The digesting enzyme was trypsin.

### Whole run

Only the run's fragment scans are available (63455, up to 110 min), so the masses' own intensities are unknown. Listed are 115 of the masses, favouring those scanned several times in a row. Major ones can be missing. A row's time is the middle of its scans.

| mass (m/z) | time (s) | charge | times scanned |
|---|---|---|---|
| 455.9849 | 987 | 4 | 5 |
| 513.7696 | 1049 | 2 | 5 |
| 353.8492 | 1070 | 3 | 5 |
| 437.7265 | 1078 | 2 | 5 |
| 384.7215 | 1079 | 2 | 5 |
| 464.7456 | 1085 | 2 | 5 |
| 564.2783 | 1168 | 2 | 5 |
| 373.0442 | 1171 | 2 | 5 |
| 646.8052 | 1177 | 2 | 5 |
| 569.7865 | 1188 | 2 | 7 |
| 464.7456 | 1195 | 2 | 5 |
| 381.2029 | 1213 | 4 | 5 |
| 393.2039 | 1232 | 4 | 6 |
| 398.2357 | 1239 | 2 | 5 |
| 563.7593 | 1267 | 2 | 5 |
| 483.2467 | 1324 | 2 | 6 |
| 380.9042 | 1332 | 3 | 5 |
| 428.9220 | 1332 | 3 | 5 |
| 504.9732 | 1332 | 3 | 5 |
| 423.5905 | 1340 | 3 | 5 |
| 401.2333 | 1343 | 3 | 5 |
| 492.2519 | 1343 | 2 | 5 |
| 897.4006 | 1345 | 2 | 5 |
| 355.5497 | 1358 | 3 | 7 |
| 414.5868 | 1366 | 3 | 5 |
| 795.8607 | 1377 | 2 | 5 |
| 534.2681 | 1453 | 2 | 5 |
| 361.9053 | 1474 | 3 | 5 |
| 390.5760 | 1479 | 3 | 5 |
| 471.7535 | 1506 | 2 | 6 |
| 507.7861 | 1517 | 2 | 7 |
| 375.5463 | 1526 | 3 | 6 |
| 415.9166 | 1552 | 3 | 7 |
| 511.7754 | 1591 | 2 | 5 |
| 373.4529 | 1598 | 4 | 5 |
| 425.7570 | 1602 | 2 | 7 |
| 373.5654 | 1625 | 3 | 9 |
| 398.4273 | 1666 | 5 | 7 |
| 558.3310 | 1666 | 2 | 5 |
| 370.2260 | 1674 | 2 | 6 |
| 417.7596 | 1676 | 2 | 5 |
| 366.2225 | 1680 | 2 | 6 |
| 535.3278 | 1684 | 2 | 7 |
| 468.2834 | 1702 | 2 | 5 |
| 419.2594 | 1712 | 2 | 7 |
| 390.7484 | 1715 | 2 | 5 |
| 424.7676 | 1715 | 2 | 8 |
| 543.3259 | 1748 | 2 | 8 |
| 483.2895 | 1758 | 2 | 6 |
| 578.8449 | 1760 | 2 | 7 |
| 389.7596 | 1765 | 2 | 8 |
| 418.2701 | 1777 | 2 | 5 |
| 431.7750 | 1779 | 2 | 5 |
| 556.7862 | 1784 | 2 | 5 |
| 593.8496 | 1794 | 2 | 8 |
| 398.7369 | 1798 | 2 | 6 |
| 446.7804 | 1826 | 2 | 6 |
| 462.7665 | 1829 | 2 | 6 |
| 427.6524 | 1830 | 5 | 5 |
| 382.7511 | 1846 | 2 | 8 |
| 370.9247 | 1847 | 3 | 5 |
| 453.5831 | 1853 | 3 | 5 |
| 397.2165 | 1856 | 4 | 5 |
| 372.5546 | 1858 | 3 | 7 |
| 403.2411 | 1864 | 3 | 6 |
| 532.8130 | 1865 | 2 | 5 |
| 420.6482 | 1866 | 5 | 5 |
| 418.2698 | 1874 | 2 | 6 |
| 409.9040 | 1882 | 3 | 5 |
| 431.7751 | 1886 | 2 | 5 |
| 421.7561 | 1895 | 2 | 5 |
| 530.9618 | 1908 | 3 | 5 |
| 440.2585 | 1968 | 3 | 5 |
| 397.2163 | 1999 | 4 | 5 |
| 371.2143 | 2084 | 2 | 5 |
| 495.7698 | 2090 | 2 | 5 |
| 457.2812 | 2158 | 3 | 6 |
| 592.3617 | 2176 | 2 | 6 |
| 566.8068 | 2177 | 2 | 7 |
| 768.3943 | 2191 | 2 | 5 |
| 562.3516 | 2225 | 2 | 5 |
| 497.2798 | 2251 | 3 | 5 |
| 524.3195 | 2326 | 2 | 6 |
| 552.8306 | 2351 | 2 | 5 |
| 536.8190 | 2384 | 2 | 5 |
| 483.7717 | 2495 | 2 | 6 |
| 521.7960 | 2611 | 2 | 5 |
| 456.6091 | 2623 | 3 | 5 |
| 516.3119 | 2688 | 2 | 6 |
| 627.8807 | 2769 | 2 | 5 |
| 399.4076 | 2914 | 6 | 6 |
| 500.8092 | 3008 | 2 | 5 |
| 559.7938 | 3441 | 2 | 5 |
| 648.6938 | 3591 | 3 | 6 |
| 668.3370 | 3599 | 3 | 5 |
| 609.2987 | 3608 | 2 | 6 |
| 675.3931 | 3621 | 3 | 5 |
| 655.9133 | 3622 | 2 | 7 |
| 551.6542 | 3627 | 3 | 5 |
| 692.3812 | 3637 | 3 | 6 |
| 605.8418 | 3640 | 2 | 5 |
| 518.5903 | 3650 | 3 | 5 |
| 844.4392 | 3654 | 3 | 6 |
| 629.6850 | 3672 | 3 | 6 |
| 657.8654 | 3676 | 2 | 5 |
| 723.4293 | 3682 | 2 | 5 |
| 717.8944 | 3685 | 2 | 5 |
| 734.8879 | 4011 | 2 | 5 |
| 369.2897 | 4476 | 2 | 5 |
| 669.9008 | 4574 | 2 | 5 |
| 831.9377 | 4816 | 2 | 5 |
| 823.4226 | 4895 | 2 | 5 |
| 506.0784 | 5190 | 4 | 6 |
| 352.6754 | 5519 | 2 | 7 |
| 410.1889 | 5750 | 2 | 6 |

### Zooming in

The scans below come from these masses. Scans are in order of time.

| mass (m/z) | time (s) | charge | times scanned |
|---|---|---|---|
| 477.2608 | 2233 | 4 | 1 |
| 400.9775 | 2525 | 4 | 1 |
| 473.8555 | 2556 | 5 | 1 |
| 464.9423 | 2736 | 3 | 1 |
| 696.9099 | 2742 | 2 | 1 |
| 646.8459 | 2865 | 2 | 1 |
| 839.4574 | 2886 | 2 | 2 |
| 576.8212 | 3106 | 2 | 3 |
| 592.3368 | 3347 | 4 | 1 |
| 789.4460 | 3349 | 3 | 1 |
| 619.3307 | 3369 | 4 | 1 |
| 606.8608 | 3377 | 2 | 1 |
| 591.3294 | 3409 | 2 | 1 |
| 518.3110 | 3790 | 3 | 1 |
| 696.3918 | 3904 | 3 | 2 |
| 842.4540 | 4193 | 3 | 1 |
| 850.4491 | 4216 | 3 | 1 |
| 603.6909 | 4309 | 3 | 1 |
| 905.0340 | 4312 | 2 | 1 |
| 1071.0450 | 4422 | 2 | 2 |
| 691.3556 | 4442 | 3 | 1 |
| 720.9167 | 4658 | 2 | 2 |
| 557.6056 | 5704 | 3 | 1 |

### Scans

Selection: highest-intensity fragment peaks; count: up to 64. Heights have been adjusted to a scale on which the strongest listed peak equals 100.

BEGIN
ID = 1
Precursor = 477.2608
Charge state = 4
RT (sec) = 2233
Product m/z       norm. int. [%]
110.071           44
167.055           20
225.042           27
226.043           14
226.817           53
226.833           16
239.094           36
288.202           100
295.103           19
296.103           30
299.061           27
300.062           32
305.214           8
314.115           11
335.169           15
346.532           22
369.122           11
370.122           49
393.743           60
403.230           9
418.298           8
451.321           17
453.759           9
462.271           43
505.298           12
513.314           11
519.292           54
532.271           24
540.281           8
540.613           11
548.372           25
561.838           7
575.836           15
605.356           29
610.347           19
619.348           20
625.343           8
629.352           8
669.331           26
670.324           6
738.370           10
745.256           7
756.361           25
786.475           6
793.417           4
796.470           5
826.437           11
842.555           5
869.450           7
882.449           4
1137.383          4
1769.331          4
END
Possible peptides:
1) [+304.2071]-LRPDHNLSHEDIR, 0.99
Fragment assignments: 288.202 (y2), 403.230 (y3), 532.271 (y4), 669.331 (y5), 335.169 (y5++), 756.361 (y6), 869.450 (y7), 418.298 (b1), 786.475 (b4), 393.743 (b4++), 462.271 (b5++), 519.292 (b6++), 346.532 (b6+++), 575.836 (b7++), 619.348 (b8++), 540.281 (b11+++), 453.759 (b5-NH3++), 610.347 (b8-H2O++), 110.071 (immonium H), 305.214 (cleaved tag), 540.613 (b11+++ isotope)

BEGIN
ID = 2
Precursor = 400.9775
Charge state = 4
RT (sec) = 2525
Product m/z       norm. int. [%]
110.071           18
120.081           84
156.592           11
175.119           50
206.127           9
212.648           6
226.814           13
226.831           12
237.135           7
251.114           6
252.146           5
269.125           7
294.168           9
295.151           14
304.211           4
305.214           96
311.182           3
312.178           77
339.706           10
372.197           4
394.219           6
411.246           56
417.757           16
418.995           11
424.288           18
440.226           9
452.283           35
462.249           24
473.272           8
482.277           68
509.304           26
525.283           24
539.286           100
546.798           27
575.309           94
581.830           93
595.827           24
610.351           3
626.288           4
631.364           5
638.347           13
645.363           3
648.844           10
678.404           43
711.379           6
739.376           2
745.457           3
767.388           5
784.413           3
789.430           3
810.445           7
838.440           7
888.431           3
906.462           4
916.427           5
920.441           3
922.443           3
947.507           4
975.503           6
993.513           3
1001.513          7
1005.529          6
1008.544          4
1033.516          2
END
Possible peptides:
1) [+304.2071]-FGEERPGIVHR, 0.99
Fragment assignments: 175.119 (y1), 312.178 (y2), 156.592 (y2++), 411.246 (y3), 206.127 (y3++), 678.404 (y6), 339.706 (y6++), 417.757 (y7++), 482.277 (y8++), 546.798 (y9++), 575.309 (y10++), 452.283 (b1), 509.304 (b2), 638.347 (b3), 767.388 (b4), 462.249 (b5++), 539.286 (b7++), 595.827 (b8++), 645.363 (b9++), 294.168 (y2-H2O), 295.151 (y2-NH3), 394.219 (y3-NH3), 473.272 (y8-H2O++), 906.462 (b5-NH3), 424.288 (a1), 610.351 (a3), 237.135 (int VH), 311.182 (int RPG), 440.226 (int ERPG), 110.071 (immonium H), 120.081 (immonium F), 305.214 (cleaved tag)

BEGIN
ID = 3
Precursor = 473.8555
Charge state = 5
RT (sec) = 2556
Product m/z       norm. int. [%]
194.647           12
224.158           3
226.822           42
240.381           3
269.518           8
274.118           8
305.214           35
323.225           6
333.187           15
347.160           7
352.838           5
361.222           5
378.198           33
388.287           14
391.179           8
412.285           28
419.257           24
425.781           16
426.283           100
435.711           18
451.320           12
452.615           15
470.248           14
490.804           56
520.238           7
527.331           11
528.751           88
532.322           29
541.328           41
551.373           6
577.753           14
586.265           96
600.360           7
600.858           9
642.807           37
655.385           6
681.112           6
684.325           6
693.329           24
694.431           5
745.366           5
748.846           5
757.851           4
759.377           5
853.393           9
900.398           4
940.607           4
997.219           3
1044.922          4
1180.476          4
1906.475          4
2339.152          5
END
Possible peptides:
1) [+304.2071]-NK[+304.2071]ETLDWDREHGTR, 0.99
Fragment assignments: 333.187 (y3), 470.248 (y4), 378.198 (y6++), 435.711 (y7++), 528.751 (y8++), 352.838 (y8+++), 586.265 (y9++), 391.179 (y9+++), 642.807 (y10++), 693.329 (y11++), 757.851 (y12++), 419.257 (b1), 426.283 (b2++), 490.804 (b3++), 541.328 (b4++), 655.385 (b6++), 853.393 (y7-NH3), 520.238 (y8-NH3++), 577.753 (y9-NH3++), 684.325 (y11-H2O++), 748.846 (y12-H2O++), 532.322 (b4-H2O++), 305.214 (cleaved tag)

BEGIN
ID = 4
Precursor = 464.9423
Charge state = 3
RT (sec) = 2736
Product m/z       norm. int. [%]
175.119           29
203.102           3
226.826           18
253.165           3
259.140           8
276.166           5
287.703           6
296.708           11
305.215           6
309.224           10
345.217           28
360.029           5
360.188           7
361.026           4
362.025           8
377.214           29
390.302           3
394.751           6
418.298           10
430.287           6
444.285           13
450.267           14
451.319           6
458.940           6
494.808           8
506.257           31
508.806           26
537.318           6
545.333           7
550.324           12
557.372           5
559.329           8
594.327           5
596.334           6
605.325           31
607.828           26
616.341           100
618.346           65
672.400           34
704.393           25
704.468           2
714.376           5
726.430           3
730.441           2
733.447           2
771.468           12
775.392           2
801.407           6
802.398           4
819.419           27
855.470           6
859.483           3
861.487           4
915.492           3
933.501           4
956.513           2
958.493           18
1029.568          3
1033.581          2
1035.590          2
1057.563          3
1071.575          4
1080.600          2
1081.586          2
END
Possible peptides:
1) [+304.2071]-IRDVVETTR, 0.99
Fragment assignments: 175.119 (y1), 276.166 (y2), 377.214 (y3), 506.257 (y4), 605.325 (y5), 704.393 (y6), 819.419 (y7), 418.298 (b1), 287.703 (b2++), 345.217 (b3++), 394.751 (b4++), 444.285 (b5++), 508.806 (b6++), 559.329 (b7++), 259.140 (y2-NH3), 360.188 (y3-NH3), 801.407 (y7-H2O), 802.398 (y7-NH3), 958.493 (y8-NH3), 557.372 (b2-NH3), 672.400 (b3-NH3), 771.468 (b4-NH3), 550.324 (b7-H2O++), 390.302 (a1), 458.940 (precursor-H2O+++), 203.102 (int TT), 305.215 (cleaved tag)

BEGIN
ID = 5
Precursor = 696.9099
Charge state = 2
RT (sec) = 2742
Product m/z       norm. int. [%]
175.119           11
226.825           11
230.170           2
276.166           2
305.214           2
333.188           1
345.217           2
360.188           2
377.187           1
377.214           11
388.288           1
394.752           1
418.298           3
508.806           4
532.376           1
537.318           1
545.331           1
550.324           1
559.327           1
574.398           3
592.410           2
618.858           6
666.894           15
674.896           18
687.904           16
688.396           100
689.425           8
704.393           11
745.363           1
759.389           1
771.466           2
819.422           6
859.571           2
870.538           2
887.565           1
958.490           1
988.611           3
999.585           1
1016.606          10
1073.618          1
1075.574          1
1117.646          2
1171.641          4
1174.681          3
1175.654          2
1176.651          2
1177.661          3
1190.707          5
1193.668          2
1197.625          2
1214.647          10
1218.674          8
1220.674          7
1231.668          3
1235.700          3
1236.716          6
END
Same neutral mass as scan 4, at another charge and at about the same time. Shared peaks include scan 4's b4++, b6++, b7++, y1, y2, y3, y6 and y7.
Possible peptides:
1) [+304.2071]-IRDVVETTR, 0.99
Fragment assignments: 175.119 (y1), 276.166 (y2), 377.214 (y3), 704.393 (y6), 819.422 (y7), 418.298 (b1), 574.398 (b2), 689.425 (b3), 394.752 (b4++), 887.565 (b5), 1016.606 (b6), 508.806 (b6++), 1117.646 (b7), 559.327 (b7++), 360.188 (y3-NH3), 958.490 (y8-NH3), 771.466 (b4-NH3), 870.538 (b5-NH3), 999.585 (b6-NH3), 550.324 (b7-H2O++), 859.571 (a5), 988.611 (a6), 687.904 (precursor-H2O++), 688.396 (precursor-NH3++), 305.214 (cleaved tag)

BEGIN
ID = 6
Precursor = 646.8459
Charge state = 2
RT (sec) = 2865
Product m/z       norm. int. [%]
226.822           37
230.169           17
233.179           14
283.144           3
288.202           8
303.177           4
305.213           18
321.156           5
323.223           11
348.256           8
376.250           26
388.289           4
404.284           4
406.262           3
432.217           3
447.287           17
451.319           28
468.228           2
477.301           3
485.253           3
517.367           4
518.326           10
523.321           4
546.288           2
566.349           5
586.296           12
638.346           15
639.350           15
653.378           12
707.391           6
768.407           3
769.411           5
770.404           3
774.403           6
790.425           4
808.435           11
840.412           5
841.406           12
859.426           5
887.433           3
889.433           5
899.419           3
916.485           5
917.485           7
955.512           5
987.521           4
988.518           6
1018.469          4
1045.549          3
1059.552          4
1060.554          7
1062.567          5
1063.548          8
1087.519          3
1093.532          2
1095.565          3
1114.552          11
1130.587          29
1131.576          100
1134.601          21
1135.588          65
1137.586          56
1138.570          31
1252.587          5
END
Possible peptides:
1) [+304.2071]-TATETFYR, 0.90
Fragment assignments: 485.253 (y3), 586.296 (y4), 887.433 (y7), 406.262 (b1), 477.301 (b2), 707.391 (b4), 808.435 (b5), 955.512 (b6), 321.156 (y2-NH3), 468.228 (y3-NH3), 790.425 (b5-H2O), 305.213 (cleaved tag)

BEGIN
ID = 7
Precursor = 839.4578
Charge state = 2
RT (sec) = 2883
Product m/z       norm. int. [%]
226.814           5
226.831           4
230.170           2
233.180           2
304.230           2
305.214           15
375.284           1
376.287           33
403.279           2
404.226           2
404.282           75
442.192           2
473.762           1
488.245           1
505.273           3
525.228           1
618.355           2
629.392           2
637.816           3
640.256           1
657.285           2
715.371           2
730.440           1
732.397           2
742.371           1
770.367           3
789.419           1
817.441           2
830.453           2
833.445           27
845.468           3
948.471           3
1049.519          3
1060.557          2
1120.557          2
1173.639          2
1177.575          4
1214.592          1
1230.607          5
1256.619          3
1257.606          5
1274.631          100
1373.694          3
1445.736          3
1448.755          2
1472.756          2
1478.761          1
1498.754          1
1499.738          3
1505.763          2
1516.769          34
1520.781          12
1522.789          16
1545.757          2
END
Possible peptides:
1) [+304.2071]-VPGATDTNITQTR, 0.99
Fragment assignments: 404.226 (y3), 505.273 (y4), 618.355 (y5), 732.397 (y6), 833.445 (y7), 948.471 (y8), 1049.519 (y9), 1120.557 (y10), 1177.575 (y11), 1274.631 (y12), 637.816 (y12++), 404.282 (b1), 629.392 (b4), 730.440 (b5), 845.468 (b6), 1060.557 (b8), 1173.639 (b9), 488.245 (y4-NH3), 715.371 (y6-NH3), 1256.619 (y12-H2O), 1257.606 (y12-NH3), 376.287 (a1), 830.453 (precursor-H2O++), 442.192 (int PGATD), 305.214 (cleaved tag)

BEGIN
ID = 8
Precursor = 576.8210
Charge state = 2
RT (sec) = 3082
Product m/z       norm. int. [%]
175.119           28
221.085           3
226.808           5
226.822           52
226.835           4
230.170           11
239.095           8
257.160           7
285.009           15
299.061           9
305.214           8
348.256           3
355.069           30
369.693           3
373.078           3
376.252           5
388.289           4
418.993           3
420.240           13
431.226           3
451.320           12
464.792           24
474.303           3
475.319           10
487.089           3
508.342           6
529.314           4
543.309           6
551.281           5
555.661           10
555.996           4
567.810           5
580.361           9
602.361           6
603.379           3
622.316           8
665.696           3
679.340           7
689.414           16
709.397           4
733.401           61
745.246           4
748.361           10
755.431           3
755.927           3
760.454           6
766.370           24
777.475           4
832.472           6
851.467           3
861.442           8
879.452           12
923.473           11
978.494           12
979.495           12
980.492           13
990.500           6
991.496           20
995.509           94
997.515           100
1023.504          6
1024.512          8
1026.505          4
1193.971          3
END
Possible peptides:
1) [+304.2071]-N[+0.9840]MAGSLVR, 0.99
Fragment assignments: 175.119 (y1), 474.303 (y4), 602.361 (y6), 733.401 (y7), 420.240 (b1), 551.281 (b2), 622.316 (b3), 679.340 (b4), 766.370 (b5), 879.452 (b6), 257.160 (y2-NH3), 748.361 (b5-H2O), 861.442 (b6-H2O), 567.810 (precursor-H2O++), 305.214 (cleaved tag)

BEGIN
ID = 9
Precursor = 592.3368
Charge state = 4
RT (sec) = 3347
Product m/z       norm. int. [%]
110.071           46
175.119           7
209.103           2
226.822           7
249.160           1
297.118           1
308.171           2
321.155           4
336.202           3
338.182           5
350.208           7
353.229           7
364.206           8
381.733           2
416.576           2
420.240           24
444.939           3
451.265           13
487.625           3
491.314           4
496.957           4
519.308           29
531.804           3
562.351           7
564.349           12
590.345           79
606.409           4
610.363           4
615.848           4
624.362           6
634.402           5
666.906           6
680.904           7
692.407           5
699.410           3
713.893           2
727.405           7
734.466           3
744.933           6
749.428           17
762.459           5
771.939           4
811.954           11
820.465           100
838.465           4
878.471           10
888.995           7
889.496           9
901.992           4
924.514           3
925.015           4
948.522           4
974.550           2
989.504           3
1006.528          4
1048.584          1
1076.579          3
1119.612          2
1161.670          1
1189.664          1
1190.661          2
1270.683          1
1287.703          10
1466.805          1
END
Possible peptides:
1) [+304.2071]-DVAHPVRPAIQEGQILYR, 0.99
Fragment assignments: 175.119 (y1), 338.182 (y2), 451.265 (y3), 564.349 (y4), 692.407 (y5), 749.428 (y6), 878.471 (y7), 1006.528 (y8), 1119.612 (y9), 1190.661 (y10), 1287.703 (y11), 771.939 (y13++), 820.465 (y14++), 888.995 (y15++), 924.514 (y16++), 420.240 (b1), 519.308 (b2), 590.345 (b3), 727.405 (b4), 364.206 (b4++), 624.362 (b9++), 416.576 (b9+++), 680.904 (b10++), 744.933 (b11++), 496.957 (b11+++), 901.992 (b14++), 321.155 (y2-NH3), 989.504 (y8-NH3), 1270.683 (y11-NH3), 713.893 (y12-NH3++), 811.954 (y14-NH3++), 531.804 (b7-NH3++), 615.848 (b9-NH3++), 491.314 (a2), 562.351 (a3), 699.410 (a4), 209.103 (int AH), 308.171 (int VAH), 353.229 (int PVR), 634.402 (int PVRPAI), 110.071 (immonium H), 889.496 (y15++ isotope), 925.015 (y16++ isotope)

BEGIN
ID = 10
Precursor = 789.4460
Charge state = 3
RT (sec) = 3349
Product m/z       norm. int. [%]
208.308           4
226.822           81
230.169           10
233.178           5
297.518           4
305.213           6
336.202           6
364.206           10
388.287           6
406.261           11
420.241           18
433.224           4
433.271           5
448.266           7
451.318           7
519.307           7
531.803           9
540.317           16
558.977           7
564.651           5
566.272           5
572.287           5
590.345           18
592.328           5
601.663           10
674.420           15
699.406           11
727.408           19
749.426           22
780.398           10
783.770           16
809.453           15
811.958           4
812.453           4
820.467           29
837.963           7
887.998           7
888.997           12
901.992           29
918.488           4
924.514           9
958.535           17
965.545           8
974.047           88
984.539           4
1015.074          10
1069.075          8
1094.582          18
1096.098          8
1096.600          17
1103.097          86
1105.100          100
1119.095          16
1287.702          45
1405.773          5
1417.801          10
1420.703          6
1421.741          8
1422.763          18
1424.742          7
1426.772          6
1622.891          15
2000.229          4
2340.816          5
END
Same neutral mass as scan 9, in a different charge state and at about the same time. The peaks in common include that scan's b4, b4++, b14++, y6, y11, y14++, y15++ and y16++.
Possible peptides:
1) [+304.2071]-DVAHPVRPAIQEGQILYR, 0.99
Fragment assignments: 749.426 (y6), 1287.702 (y11), 820.467 (y14++), 888.997 (y15++), 924.514 (y16++), 974.047 (y17++), 420.241 (b1), 519.307 (b2), 590.345 (b3), 727.408 (b4), 364.206 (b4++), 540.317 (b7++), 809.453 (b12++), 837.963 (b13++), 901.992 (b14++), 958.535 (b15++), 1015.074 (b16++), 1096.600 (b17++), 1426.772 (y12-NH3), 1622.891 (y14-NH3), 811.958 (y14-NH3++), 965.545 (y17-NH3++), 531.803 (b7-NH3++), 699.406 (a4), 783.770 (precursor-NH3+++), 305.213 (cleaved tag), 812.453 (y14-NH3++ isotope)

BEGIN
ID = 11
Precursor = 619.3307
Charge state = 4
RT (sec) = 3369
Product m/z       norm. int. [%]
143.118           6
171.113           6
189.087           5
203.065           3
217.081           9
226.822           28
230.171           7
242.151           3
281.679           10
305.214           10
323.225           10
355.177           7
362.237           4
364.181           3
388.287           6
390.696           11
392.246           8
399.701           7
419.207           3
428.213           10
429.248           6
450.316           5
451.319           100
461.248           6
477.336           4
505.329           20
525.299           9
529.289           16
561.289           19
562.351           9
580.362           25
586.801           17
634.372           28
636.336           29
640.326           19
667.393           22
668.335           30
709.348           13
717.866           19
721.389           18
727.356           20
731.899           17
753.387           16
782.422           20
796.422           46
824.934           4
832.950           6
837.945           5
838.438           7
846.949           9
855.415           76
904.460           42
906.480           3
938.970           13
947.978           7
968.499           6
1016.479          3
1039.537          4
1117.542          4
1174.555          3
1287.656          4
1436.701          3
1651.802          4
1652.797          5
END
Possible peptides:
1) [+304.2071]-SLETGNFRPVGETDSEK[+304.2071], 0.99
Fragment assignments: 451.319 (y1), 580.362 (y2), 667.393 (y3), 782.422 (y4), 392.246 (b1), 505.329 (b2), 634.372 (b3), 906.480 (b6), 731.899 (b11++), 796.422 (b12++), 846.949 (b13++), 904.460 (b14++), 947.978 (b15++), 562.351 (y2-H2O), 281.679 (y2-H2O++), 837.945 (b13-H2O++), 838.438 (b13-NH3++), 938.970 (b15-H2O++), 477.336 (a2), 189.087 (int TD-CO), 203.065 (int DS), 217.081 (int TD), 305.214 (cleaved tag)

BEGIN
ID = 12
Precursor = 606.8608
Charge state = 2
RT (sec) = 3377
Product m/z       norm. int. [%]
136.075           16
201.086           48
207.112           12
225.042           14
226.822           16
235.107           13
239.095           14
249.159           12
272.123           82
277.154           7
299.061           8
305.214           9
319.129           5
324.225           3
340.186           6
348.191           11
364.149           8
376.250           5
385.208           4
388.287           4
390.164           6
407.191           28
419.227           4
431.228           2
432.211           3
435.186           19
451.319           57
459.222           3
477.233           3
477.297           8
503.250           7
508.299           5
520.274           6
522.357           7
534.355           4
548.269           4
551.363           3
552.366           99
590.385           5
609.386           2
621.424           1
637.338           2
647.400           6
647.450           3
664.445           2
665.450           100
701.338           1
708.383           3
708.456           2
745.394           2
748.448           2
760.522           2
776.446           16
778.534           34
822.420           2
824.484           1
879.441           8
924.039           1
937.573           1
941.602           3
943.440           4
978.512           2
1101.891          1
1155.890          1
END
Possible peptides:
1) AEAYILTK[+304.2071], 0.99
Fragment assignments: 451.319 (y1), 552.366 (y2), 665.450 (y3), 778.534 (y4), 941.602 (y5), 201.086 (b2), 272.123 (b3), 435.186 (b4), 548.269 (b5), 534.355 (y2-H2O), 760.522 (y4-H2O), 407.191 (a4), 520.274 (a5), 207.112 (int AY-CO), 235.107 (int AY), 249.159 (int YI-CO), 277.154 (int YI), 348.191 (int AYI), 364.149 (int EAY), 477.233 (int EAYI), 136.075 (immonium Y), 305.214 (cleaved tag)

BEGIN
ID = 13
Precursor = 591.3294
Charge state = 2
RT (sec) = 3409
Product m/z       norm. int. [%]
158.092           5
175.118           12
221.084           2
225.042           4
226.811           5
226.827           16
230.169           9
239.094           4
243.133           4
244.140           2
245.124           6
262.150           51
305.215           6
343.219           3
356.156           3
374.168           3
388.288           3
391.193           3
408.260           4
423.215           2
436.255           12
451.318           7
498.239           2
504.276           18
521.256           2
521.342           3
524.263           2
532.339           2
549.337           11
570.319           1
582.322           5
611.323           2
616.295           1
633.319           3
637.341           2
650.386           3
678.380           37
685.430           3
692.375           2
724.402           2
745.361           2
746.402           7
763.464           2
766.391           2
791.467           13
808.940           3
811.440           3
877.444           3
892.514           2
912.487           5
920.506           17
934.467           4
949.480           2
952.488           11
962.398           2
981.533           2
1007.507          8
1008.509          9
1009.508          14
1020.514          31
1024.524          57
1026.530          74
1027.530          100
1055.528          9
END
Possible peptides:
1) [+304.2071]-MIEIESR, 0.99
Fragment assignments: 175.118 (y1), 262.150 (y2), 391.193 (y3), 504.276 (y4), 633.319 (y5), 746.402 (y6), 436.255 (b1), 549.337 (b2), 678.380 (b3), 791.467 (b4), 920.506 (b5), 158.092 (y1-NH3), 244.140 (y2-H2O), 245.124 (y2-NH3), 374.168 (y3-NH3), 616.295 (y5-NH3), 408.260 (a1), 521.342 (a2), 650.386 (a3), 763.464 (a4), 892.514 (a5), 582.322 (precursor-H2O++), 305.215 (cleaved tag)

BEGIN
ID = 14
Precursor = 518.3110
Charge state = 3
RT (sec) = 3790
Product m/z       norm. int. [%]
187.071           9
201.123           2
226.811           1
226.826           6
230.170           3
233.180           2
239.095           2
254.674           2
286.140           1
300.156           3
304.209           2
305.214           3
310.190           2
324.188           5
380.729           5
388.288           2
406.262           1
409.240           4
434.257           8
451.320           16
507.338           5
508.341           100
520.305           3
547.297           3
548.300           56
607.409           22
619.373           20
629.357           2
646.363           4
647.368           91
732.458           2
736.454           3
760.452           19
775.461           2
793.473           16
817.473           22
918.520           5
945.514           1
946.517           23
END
Possible peptides:
1) [+304.2071]-ENVLGEVGK[+304.2071], 0.99
Fragment assignments: 451.320 (y1), 508.341 (y2), 254.674 (y2++), 607.409 (y3), 304.209 (y3++), 736.454 (y4), 793.473 (y5), 434.257 (b1), 548.300 (b2), 647.368 (b3), 760.452 (b4), 817.473 (b5), 946.517 (b6), 775.461 (y5-H2O), 629.357 (b3-H2O), 406.262 (a1), 520.305 (a2), 619.373 (a3), 732.458 (a4), 918.520 (a6), 187.071 (int GE), 286.140 (int GEV), 300.156 (int LGE), 305.214 (cleaved tag)

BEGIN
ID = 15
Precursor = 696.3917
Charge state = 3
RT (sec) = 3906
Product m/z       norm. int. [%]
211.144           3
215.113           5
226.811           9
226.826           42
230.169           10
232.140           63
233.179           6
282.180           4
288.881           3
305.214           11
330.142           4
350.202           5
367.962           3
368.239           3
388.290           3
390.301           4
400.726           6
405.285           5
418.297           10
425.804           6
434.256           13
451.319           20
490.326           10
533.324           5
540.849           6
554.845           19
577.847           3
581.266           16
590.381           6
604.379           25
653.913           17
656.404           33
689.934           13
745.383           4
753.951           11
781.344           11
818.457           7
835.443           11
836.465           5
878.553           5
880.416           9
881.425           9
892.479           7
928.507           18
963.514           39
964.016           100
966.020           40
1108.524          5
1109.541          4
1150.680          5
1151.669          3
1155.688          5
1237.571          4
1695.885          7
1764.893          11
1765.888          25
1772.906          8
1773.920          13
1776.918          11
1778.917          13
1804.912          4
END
Possible peptides:
1) [+304.2071]-LK[+304.2071]EEVVAEYADGR, 0.99
Fragment assignments: 232.140 (y2), 581.266 (y5), 781.344 (y7), 880.416 (y8), 1108.524 (y10), 1237.571 (y11), 835.443 (y12++), 418.297 (b1), 425.804 (b2++), 490.326 (b3++), 554.845 (b4++), 604.379 (b5++), 653.913 (b6++), 753.951 (b8++), 928.507 (b11++), 215.113 (y2-NH3), 330.142 (y3-NH3), 390.301 (a1), 305.214 (cleaved tag), 881.425 (y8 isotope)

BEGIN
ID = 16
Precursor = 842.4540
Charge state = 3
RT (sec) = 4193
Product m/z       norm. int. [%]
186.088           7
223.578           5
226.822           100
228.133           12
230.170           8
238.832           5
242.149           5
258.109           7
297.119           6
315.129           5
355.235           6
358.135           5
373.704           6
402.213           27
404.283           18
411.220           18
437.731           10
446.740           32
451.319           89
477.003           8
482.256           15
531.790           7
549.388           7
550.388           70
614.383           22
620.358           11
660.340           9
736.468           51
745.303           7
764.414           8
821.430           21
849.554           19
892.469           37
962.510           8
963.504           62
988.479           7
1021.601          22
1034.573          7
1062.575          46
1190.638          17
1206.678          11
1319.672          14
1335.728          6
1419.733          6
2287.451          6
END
Possible peptides:
1) [+304.2071]-VTDGSGAAVQEGQGDLWVK[+304.2071], 0.99
Fragment assignments: 451.319 (y1), 550.388 (y2), 736.468 (y3), 849.554 (y4), 1021.601 (y6), 1206.678 (y8), 1335.728 (y9), 404.283 (b1), 620.358 (b3), 764.414 (b5), 821.430 (b6), 892.469 (b7), 963.504 (b8), 1062.575 (b9), 1190.638 (b10), 1319.672 (b11), 1034.573 (a9), 186.088 (int GQ), 228.133 (int VQ), 242.149 (int AAV), 258.109 (int QE), 297.119 (int QEG-H2O), 315.129 (int QEG), 358.135 (int GQGD)

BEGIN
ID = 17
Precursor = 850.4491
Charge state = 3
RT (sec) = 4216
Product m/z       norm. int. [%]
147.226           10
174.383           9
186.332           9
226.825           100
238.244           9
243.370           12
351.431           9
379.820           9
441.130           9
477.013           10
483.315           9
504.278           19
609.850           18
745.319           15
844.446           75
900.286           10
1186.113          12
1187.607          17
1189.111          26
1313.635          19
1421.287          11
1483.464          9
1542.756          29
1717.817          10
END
Possible peptides: unknown

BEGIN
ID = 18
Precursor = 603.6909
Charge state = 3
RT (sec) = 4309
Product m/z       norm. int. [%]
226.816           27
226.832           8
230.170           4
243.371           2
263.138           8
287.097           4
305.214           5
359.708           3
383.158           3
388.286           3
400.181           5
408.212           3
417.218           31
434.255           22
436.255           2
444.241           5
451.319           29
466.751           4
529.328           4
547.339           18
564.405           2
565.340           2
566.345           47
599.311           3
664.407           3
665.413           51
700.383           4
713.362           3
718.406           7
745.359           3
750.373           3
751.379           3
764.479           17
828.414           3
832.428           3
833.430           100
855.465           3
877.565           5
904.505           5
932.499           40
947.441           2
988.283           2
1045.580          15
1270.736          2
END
Possible peptides:
1) [+304.2071]-ELGNDVLVVDK[+304.2071], 0.99
Fragment assignments: 451.319 (y1), 566.345 (y2), 665.413 (y3), 764.479 (y4), 877.565 (y5), 434.255 (b1), 547.339 (b2), 718.406 (b4), 833.430 (b5), 932.499 (b6), 1045.580 (b7), 529.328 (b2-H2O), 904.505 (a6), 287.097 (int GND), 400.181 (int LGND), 305.214 (cleaved tag)

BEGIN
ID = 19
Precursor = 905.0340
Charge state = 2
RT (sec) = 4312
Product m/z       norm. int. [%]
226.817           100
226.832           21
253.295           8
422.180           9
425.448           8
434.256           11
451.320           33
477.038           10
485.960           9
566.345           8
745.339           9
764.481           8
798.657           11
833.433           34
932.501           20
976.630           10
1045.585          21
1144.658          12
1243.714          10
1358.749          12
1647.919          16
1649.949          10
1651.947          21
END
The same neutral mass as scan 18, in a different charge state and at about the same time. The peaks in common include that scan's b1, b5, b6, b7, y1, y2 and y4.
Possible peptides:
1) [+304.2071]-ELGNDVLVVDK[+304.2071], 0.99
Fragment assignments: 451.320 (y1), 566.345 (y2), 764.481 (y4), 976.630 (y6), 434.256 (b1), 833.433 (b5), 932.501 (b6), 1045.585 (b7), 1144.658 (b8), 1243.714 (b9), 1358.749 (b10)

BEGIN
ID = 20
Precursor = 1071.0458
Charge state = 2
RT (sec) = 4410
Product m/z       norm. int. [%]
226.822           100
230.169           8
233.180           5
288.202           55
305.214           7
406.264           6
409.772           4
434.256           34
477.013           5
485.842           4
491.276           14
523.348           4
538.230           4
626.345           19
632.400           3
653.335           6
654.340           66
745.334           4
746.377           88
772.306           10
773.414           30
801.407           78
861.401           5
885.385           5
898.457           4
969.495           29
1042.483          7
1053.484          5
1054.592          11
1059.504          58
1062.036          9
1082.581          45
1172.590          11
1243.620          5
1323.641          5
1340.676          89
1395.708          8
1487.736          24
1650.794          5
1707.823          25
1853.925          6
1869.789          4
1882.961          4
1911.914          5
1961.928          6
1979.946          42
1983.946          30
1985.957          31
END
Possible peptides:
1) [+304.2071]-EGYFPALPTDSQQDLR, 0.99
Fragment assignments: 288.202 (y2), 746.377 (y6), 861.401 (y7), 1059.504 (y9), 1172.590 (y10), 1243.620 (y11), 1340.676 (y12), 1487.736 (y13), 1650.794 (y14), 1707.823 (y15), 434.256 (b1), 491.276 (b2), 654.340 (b3), 801.407 (b4), 898.457 (b5), 969.495 (b6), 1082.581 (b7), 1395.708 (b10), 1042.483 (y9-NH3), 1323.641 (y12-NH3), 406.264 (a1), 626.345 (a3), 773.414 (a4), 1054.592 (a7), 1062.036 (precursor-H2O++), 305.214 (cleaved tag)

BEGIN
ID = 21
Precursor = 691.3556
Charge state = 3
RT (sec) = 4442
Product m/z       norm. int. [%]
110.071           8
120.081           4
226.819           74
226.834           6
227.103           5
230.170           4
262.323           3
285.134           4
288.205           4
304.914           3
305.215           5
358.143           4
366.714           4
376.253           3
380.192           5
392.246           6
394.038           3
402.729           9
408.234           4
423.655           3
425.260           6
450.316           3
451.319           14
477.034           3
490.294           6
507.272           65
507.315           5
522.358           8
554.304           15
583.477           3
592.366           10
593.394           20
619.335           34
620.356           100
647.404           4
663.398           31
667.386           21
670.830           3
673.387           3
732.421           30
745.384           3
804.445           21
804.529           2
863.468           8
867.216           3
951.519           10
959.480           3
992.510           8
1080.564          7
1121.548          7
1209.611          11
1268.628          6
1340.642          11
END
Possible peptides:
1) [+304.2071]-ANELMEEFHIEHLR, 0.99
Fragment assignments: 288.205 (y2), 425.260 (y3), 554.304 (y4), 667.386 (y5), 804.445 (y6), 402.729 (y6++), 951.519 (y7), 1080.564 (y8), 1209.611 (y9), 1340.642 (y10), 670.830 (y10++), 376.253 (b1), 490.294 (b2), 619.335 (b3), 732.421 (b4), 863.468 (b5), 992.510 (b6), 1121.548 (b7), 1268.628 (b8), 408.234 (y3-NH3), 380.192 (int HIE), 110.071 (immonium H), 120.081 (immonium F), 305.215 (cleaved tag)

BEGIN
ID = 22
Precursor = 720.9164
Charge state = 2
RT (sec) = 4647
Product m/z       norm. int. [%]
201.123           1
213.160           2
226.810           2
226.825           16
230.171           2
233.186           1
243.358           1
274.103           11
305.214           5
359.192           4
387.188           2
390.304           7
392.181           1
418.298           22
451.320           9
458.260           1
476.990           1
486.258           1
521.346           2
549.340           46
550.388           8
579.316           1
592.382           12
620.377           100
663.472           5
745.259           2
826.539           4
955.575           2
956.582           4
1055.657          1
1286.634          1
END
Possible peptides:
1) TGDIVEYLVK[+304.2071], 0.99
Fragment assignments: 451.320 (y1), 550.388 (y2), 663.472 (y3), 826.539 (y4), 955.575 (y5), 274.103 (b3), 387.188 (b4), 486.258 (b5), 359.192 (a4), 458.260 (a5), 305.214 (cleaved tag)

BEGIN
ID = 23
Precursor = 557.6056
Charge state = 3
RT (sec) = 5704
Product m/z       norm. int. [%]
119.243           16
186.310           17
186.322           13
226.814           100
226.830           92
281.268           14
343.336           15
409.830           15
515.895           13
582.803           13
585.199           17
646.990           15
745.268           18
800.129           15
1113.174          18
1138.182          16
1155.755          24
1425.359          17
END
Possible peptides: unassigned

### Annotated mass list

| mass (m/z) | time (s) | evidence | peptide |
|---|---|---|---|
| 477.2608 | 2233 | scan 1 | [+304.2071]-LRPDHNLSHEDIR |
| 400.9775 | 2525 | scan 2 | [+304.2071]-FGEERPGIVHR |
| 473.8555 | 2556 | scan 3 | [+304.2071]-NK[+304.2071]ETLDWDREHGTR |
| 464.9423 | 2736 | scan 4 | [+304.2071]-IRDVVETTR |
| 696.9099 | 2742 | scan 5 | [+304.2071]-IRDVVETTR |
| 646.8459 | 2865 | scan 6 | [+304.2071]-TATETFYR |
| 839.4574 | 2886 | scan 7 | [+304.2071]-VPGATDTNITQTR |
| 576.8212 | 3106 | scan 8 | [+304.2071]-N[+0.9840]MAGSLVR |
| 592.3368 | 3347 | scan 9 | [+304.2071]-DVAHPVRPAIQEGQILYR |
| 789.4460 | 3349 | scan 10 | [+304.2071]-DVAHPVRPAIQEGQILYR |
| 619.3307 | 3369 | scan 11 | [+304.2071]-SLETGNFRPVGETDSEK[+304.2071] |
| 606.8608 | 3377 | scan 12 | AEAYILTK[+304.2071] |
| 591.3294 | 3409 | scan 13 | [+304.2071]-MIEIESR |
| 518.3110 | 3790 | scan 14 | [+304.2071]-ENVLGEVGK[+304.2071] |
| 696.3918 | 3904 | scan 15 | [+304.2071]-LK[+304.2071]EEVVAEYADGR |
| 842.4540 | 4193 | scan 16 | [+304.2071]-VTDGSGAAVQEGQGDLWVK[+304.2071] |
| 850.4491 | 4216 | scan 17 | not assigned |
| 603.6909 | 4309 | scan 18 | [+304.2071]-ELGNDVLVVDK[+304.2071] |
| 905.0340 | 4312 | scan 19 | [+304.2071]-ELGNDVLVVDK[+304.2071] |
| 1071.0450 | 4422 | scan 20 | [+304.2071]-EGYFPALPTDSQQDLR |
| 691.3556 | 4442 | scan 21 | [+304.2071]-ANELMEEFHIEHLR |
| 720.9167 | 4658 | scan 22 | TGDIVEYLVK[+304.2071] |
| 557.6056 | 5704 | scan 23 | not assigned |